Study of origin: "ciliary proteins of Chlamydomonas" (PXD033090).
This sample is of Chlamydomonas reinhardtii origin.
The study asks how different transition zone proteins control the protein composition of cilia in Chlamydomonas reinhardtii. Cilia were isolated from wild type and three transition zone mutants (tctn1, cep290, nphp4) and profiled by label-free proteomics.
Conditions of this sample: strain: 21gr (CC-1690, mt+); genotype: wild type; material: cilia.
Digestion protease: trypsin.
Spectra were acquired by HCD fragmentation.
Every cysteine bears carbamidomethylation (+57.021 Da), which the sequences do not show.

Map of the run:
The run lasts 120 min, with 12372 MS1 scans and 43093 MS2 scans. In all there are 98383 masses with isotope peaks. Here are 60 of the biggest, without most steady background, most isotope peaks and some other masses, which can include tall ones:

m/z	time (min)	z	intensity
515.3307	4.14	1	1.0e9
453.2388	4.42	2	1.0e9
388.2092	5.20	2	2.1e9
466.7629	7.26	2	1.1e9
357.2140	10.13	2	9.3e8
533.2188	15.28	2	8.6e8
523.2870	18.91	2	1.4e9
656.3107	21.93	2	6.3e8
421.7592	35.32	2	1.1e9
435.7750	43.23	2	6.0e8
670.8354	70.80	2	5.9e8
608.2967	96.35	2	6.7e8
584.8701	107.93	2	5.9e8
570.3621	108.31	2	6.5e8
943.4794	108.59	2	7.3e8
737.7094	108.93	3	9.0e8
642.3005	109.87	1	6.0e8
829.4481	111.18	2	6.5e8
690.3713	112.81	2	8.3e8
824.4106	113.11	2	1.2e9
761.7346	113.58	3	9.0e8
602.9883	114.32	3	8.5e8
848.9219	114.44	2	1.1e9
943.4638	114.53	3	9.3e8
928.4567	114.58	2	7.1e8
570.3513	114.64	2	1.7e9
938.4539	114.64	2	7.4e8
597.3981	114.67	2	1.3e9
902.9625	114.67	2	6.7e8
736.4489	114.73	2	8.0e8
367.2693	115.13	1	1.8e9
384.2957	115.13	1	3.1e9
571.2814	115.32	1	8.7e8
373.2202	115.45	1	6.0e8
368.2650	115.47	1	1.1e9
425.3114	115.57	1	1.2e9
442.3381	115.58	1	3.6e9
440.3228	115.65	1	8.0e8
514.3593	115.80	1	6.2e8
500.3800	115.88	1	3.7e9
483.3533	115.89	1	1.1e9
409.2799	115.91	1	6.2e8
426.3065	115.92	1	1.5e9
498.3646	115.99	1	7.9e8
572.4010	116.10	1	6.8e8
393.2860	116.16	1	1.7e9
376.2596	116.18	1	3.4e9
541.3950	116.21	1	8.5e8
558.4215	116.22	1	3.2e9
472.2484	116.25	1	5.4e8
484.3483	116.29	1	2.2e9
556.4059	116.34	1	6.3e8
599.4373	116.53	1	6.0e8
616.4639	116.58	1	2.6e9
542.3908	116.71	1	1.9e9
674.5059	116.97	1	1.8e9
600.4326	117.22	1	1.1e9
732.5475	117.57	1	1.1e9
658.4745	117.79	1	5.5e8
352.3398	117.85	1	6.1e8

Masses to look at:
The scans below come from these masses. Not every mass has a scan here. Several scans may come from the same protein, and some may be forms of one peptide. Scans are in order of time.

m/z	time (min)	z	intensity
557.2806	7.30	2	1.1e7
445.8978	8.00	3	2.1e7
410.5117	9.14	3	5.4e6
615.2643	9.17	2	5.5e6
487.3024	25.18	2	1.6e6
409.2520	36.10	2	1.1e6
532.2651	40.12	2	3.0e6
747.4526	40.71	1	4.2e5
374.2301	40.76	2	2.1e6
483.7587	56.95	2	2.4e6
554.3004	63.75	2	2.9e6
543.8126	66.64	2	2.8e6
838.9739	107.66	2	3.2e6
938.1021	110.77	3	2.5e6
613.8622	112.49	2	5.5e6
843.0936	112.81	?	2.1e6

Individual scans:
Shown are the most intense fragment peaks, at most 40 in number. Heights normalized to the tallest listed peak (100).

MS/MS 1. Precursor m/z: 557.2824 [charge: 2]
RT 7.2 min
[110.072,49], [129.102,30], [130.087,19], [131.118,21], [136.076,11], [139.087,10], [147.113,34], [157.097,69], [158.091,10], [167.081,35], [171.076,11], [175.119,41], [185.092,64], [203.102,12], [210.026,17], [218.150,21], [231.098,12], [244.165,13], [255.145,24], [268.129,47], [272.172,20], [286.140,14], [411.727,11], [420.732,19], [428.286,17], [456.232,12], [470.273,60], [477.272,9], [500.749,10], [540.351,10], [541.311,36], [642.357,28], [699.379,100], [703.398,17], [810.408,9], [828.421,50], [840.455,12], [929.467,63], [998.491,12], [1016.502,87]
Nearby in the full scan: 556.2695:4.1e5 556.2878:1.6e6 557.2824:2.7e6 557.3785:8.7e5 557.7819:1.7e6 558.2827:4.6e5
Ion assignments:
m/z 699.379: y7
m/z 1016.502: y10
m/z 157.097: a2
m/z 185.092: b2
m/z 929.467: y9
m/z 470.273: y4
m/z 828.421: y8
m/z 268.129: b3-18
m/z 175.119: y1
m/z 541.311: y5
m/z 167.081: b2-18
m/z 642.357: y6
m/z 255.145: y2-17
m/z 272.172: y2
m/z 286.140: b3
m/z 998.491: y10-18
m/z 231.098: internal-TE
m/z 456.232: y9-18^2
m/z 203.102: internal-TE-28
m/z 158.091: y1-17
m/z 810.408: y8-18
Sequence: PSTEGTAPTPR
Certainty: confident, 99%
Also possible: none

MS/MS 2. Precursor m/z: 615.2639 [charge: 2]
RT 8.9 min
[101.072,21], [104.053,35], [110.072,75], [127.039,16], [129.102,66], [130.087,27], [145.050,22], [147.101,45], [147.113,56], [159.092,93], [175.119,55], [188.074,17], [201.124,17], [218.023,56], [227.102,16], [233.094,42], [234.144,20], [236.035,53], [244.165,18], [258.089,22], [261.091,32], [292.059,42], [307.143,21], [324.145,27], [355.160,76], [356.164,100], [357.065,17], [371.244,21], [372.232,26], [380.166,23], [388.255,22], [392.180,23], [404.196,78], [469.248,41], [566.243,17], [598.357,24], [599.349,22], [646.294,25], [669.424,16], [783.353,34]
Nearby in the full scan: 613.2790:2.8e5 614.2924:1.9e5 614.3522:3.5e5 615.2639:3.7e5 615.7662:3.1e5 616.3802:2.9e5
Ion assignments:
m/z 159.092: immonium W
m/z 404.196: y3
m/z 110.072: immonium H
m/z 129.102: y1-18
m/z 147.113: y1
m/z 233.094: a2
m/z 104.053: immonium M
m/z 783.353: y6
m/z 261.091: b2
m/z 130.087: y1-17
m/z 646.294: y5
m/z 392.180: y6^2
m/z 380.166: internal-HNQ
m/z 307.143: y2
m/z 101.072: immonium Q
m/z 566.243: internal-WHNQ
Sequence: MEWHNQPCK
Certainty: confident, 99%
Also possible: none

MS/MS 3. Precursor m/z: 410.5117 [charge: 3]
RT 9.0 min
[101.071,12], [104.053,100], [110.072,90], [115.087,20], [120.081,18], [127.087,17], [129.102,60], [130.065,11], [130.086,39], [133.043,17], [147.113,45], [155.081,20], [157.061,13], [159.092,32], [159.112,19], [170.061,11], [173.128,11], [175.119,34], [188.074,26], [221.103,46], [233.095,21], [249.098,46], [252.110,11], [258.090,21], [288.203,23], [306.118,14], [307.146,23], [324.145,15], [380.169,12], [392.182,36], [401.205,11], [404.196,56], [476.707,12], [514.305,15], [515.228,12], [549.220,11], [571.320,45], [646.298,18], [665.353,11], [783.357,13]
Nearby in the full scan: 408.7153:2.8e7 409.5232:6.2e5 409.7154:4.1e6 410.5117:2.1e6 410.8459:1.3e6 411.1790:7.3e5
Same neutral mass as scan 2, at another charge and at about the same time. Shared peaks include that scan's y1, y2, y3, y5, y6 and y6^2.
Ion assignments:
m/z 104.053: immonium M
m/z 110.072: immonium H
m/z 129.102: y1-18
m/z 404.196: y3
m/z 147.113: y1
m/z 130.086: y1-17
m/z 392.182: y6^2
m/z 159.092: immonium W
m/z 307.146: y2
m/z 233.095: a2
m/z 258.090: internal-PC
m/z 646.298: y5
m/z 133.043: immonium C(cam)
m/z 324.145: internal-WH
m/z 783.357: y6
m/z 515.228: y4-17
m/z 476.707: y7-17^2
m/z 380.169: internal-HNQ
m/z 101.071: immonium Q
m/z 252.110: internal-HN
Sequence: MEWHNQPCK
Certainty: confident, 99%
Also possible: none

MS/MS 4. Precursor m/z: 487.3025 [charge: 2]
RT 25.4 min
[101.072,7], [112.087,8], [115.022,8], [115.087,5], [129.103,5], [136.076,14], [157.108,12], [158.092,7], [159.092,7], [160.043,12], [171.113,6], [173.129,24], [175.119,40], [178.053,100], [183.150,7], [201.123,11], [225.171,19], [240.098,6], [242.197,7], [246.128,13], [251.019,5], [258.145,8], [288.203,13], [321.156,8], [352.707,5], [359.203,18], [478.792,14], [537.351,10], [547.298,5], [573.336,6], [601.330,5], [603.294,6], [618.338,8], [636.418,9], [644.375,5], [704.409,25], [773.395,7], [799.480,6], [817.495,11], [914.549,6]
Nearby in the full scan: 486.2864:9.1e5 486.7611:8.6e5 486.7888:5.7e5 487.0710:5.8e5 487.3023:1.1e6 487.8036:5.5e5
Ion assignments:
m/z 175.119: y1
m/z 704.409: y6
m/z 478.792: prec-17^2
m/z 136.076: immonium Y
m/z 157.108: y1-18
m/z 817.495: y7
m/z 537.351: b5
m/z 636.418: b6
m/z 321.156: y2-17
m/z 112.087: immonium R-17
m/z 242.197: a2
m/z 158.092: y1-17
m/z 799.480: b7
m/z 352.707: y6^2
Sequence: RIPAVVYR
Certainty: confident, 99%
Also possible: none

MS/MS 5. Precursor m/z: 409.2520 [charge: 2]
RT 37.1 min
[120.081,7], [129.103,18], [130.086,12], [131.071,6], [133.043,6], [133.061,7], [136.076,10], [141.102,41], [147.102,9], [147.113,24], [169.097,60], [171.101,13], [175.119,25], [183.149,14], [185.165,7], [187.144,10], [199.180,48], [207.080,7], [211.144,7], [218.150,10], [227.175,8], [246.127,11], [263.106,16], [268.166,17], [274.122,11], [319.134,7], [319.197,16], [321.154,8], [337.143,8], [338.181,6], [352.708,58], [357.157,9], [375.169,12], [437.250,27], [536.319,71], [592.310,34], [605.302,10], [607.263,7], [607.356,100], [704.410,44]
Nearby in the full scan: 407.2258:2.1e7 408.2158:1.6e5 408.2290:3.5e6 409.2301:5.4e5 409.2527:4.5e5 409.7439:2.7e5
Compared with scan 4, the neutral mass is about 156.10 Da lighter. The peaks in common include that scan's y1, y6 and y6^2.
Ion assignments:
m/z 607.356: y5
m/z 536.319: y4
m/z 169.097: internal-PA
m/z 352.708: y6^2
m/z 704.410: y6
m/z 141.102: internal-PA-28
m/z 437.250: y3
m/z 175.119: y1
m/z 268.166: internal-PAV
m/z 183.149: a2
m/z 136.076: immonium Y
m/z 321.154: y2-17
m/z 211.144: b2
m/z 338.181: y2
Sequence: IPAVVYR
Certainty: confident, 99%
Also possible: none

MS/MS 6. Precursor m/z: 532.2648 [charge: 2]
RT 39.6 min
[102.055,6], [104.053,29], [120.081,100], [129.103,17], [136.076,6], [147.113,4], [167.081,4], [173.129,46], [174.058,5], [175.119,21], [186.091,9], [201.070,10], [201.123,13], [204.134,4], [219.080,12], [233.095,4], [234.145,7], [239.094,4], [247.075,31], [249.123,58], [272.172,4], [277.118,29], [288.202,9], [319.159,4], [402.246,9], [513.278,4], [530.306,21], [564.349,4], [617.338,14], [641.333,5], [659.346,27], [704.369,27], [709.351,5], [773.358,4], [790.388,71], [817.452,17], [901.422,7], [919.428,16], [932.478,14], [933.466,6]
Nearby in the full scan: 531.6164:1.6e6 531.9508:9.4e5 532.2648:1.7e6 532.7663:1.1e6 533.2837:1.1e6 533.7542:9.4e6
Ion assignments:
m/z 247.075: b2
m/z 104.053: immonium M
m/z 704.369: y6
m/z 175.119: y1
m/z 817.452: y7
m/z 617.338: y5
m/z 932.478: y8
m/z 219.080: a2
m/z 402.246: y3
m/z 288.202: y2
Sequence: MDLSTNNLR
Certainty: confident, 99%
Also possible: none

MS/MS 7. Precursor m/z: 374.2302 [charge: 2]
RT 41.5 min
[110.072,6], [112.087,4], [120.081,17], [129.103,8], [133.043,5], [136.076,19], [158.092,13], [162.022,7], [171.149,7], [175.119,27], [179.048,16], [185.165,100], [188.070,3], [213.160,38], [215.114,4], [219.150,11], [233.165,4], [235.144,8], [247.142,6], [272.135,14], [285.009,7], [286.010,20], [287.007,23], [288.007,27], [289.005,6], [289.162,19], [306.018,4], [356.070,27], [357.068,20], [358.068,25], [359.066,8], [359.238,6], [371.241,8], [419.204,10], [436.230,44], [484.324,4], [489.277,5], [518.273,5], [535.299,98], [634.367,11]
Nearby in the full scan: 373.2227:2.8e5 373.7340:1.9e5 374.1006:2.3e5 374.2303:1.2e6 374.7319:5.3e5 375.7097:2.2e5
Ion assignments:
m/z 185.165: a2
m/z 535.299: y5
m/z 436.230: y4
m/z 213.160: b2
m/z 175.119: y1
m/z 289.162: y3
m/z 120.081: immonium F
m/z 272.135: y3-17
m/z 158.092: y1-17
m/z 634.367: y6
m/z 219.150: internal-VF-28
m/z 419.204: y4-17
m/z 247.142: internal-VF
m/z 518.273: y5-17
m/z 112.087: immonium R-17
m/z 215.114: y2-17
Sequence: LVVFGGR
Certainty: confident, 99%
Also possible: none

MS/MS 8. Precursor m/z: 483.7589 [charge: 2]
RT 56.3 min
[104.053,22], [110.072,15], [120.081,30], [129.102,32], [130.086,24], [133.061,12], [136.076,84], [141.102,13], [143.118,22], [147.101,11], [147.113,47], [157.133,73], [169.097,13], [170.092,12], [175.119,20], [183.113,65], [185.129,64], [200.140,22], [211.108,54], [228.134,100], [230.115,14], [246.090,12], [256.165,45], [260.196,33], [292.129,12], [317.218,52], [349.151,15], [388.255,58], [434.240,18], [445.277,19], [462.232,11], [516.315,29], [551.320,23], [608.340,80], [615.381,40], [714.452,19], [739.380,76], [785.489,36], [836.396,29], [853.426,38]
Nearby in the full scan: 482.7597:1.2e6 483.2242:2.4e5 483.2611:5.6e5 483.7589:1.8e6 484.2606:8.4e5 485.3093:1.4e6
Ion assignments:
m/z 228.134: b2
m/z 136.076: immonium Y
m/z 608.340: y6
m/z 739.380: y7
m/z 388.255: y4
m/z 211.108: b2-17
m/z 317.218: y3
m/z 147.113: y1
m/z 853.426: y8
m/z 260.196: y2
m/z 129.102: y1-18
m/z 836.396: y8-17
m/z 130.086: y1-17
m/z 551.320: y5
m/z 104.053: immonium M
m/z 200.140: a2
m/z 349.151: internal-GYAG
m/z 246.090: internal-NM
m/z 292.129: internal-GYA
Sequence: LNMGYAGLK
Certainty: confident, 99%
Also possible: none

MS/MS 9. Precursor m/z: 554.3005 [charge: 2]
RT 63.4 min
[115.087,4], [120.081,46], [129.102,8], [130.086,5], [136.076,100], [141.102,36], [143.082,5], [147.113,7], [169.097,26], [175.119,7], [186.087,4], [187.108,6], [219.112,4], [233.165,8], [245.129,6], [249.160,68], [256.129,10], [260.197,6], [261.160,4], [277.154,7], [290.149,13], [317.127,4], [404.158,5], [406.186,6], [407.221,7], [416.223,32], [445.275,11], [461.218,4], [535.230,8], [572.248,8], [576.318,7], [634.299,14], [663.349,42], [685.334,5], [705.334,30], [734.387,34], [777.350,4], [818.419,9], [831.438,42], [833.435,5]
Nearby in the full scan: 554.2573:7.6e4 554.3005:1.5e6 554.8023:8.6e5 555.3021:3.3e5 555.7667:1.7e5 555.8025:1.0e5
Ion assignments:
m/z 136.076: immonium Y
m/z 249.160: a2
m/z 831.438: y8
m/z 663.349: y6
m/z 141.102: internal-PA-28
m/z 734.387: y7
m/z 416.223: y8^2
m/z 169.097: internal-PA
m/z 445.275: y4
m/z 256.129: internal-PAS
m/z 572.248: internal-PASMGQ
m/z 129.102: y1-18
m/z 576.318: y5
m/z 147.113: y1
m/z 277.154: b2
m/z 407.221: y8-18^2
m/z 260.197: y2
m/z 130.086: y1-17
m/z 404.158: internal-SMGQ
m/z 317.127: internal-MGQ
m/z 186.087: internal-GQ
Sequence: YLPASMGQLK
Certainty: confident, 99%
Also possible: none

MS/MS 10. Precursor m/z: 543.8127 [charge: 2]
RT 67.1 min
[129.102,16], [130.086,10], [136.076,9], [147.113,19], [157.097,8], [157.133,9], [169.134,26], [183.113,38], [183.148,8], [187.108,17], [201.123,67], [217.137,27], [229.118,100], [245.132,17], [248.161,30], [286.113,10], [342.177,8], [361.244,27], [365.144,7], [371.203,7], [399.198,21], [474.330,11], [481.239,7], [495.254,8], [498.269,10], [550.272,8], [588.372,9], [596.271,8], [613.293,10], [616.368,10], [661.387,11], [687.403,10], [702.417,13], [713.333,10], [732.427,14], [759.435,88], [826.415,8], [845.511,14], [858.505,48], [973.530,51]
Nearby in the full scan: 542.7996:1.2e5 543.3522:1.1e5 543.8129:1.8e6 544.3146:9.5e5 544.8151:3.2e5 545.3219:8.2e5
Ion assignments:
m/z 229.118: b2
m/z 759.435: y7
m/z 201.123: a2
m/z 973.530: y9
m/z 858.505: y8
m/z 248.161: y2
m/z 361.244: y3
m/z 399.198: internal-GNNL
m/z 147.113: y1
m/z 129.102: y1-18
m/z 702.417: y6
m/z 474.330: y4
m/z 613.293: b6
m/z 286.113: internal-GNN
m/z 130.086: y1-17
m/z 588.372: y5
m/z 596.271: b6-17
m/z 342.177: internal-NNL
m/z 157.097: internal-VG
m/z 481.239: b5-18
Sequence: IDVGNNLLTK
Certainty: confident, 99%
Also possible: none

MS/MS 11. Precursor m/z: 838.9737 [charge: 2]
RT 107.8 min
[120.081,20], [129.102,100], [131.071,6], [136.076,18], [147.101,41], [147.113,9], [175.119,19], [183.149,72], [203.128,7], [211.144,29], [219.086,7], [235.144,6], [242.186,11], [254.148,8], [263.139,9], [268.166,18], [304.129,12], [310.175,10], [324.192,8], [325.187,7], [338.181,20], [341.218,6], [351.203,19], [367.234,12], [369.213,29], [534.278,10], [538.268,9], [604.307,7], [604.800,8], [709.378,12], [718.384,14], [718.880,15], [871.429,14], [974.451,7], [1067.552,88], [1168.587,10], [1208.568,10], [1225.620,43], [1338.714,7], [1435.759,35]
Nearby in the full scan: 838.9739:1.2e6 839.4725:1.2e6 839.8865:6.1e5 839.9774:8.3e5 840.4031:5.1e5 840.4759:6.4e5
Ion assignments:
m/z 1067.552: y9
m/z 1225.620: y11
m/z 1435.759: y13
m/z 369.213: internal-PIGT
m/z 338.181: y2
m/z 175.119: y1
m/z 268.166: internal-PIG
m/z 136.076: immonium Y
m/z 718.880: y13^2 iso1
m/z 871.429: y7
m/z 718.384: y13^2
m/z 709.378: y13-18^2
m/z 242.186: b2
m/z 534.278: y9^2
m/z 1168.587: y10
m/z 254.148: internal-PVG
m/z 604.800: y11-17^2
m/z 604.307: y11-18^2
m/z 1338.714: y12
m/z 325.187: internal-PVGA
Sequence: LKPIGTPVGAYLEYR
Certainty: confident, 99%
Also possible: none

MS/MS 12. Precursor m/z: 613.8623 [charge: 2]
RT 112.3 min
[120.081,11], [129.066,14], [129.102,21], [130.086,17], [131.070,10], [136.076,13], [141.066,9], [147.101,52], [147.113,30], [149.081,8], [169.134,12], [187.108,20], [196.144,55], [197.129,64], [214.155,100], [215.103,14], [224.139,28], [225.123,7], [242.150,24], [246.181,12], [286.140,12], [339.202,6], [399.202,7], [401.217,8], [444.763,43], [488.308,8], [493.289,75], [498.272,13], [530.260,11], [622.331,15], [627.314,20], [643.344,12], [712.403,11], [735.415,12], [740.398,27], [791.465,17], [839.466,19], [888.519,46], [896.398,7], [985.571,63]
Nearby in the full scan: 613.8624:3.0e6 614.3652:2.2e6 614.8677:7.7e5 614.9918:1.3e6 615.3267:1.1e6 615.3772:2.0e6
Ion assignments:
m/z 214.155: a2
m/z 493.289: y9^2
m/z 985.571: y9
m/z 888.519: y8
m/z 444.763: y8^2
m/z 147.113: y1
m/z 224.139: b2-18
m/z 242.150: b2
m/z 129.102: y1-18
m/z 627.314: internal-PPGFVE
m/z 130.086: y1-17
m/z 791.465: y7
m/z 622.331: b6-18
m/z 498.272: internal-PPGFV
m/z 643.344: internal-PGFVEL
m/z 246.181: y2
m/z 120.081: immonium F
m/z 530.260: internal-PGFVE
m/z 401.217: internal-PGFV
m/z 488.308: y4
m/z 225.123: b2-17
m/z 399.202: internal-PPGF
m/z 339.202: b3
Sequence: QLPPGFVELVK
Certainty: confident, 99%
Also possible: none

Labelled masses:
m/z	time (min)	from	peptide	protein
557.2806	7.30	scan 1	PSTEGTAPTPR	Dynein regulatory complex subunit 7 (A0A2K3CXC4)
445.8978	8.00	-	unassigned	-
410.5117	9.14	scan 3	MEWHNQPCK	Dynein regulatory complex subunit 7 (A0A2K3CXC4)
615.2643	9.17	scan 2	MEWHNQPCK	Dynein regulatory complex subunit 7 (A0A2K3CXC4)
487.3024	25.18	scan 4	RIPAVVYR	Dynein regulatory complex subunit 7 (A0A2K3CXC4)
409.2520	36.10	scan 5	IPAVVYR	Dynein regulatory complex subunit 7 (A0A2K3CXC4)
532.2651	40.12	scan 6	MDLSTNNLR	Dynein regulatory complex subunit 7 (A0A2K3CXC4)
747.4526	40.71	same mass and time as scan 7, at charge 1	LVVFGGR	Dynein regulatory complex subunit 7 (A0A2K3CXC4)
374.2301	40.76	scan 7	LVVFGGR	Dynein regulatory complex subunit 7 (A0A2K3CXC4)
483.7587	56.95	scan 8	LNMGYAGLK	Dynein regulatory complex subunit 7 (A0A2K3CXC4)
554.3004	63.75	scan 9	YLPASMGQLK	Dynein regulatory complex subunit 7 (A0A2K3CXC4)
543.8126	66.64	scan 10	IDVGNNLLTK	Dynein regulatory complex subunit 7 (A0A2K3CXC4)
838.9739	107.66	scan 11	LKPIGTPVGAYLEYR	Dynein regulatory complex subunit 7 (A0A2K3CXC4)
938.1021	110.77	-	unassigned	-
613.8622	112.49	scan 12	QLPPGFVELVK	Dynein regulatory complex subunit 7 (A0A2K3CXC4)
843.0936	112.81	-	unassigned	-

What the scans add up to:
- Scans 1, 2, 3, 4, 5, 6, 7, 8, 9, 10, 11 and 12: 11 peptides of Dynein regulatory complex subunit 7 (CHLRE_14g612700v5, A0A2K3CXC4). These scans cover residues 29-48, 89-96, 172-190, 195-204, 259-273, 335-343, 364-370 and 393-403 of its 1598 residues.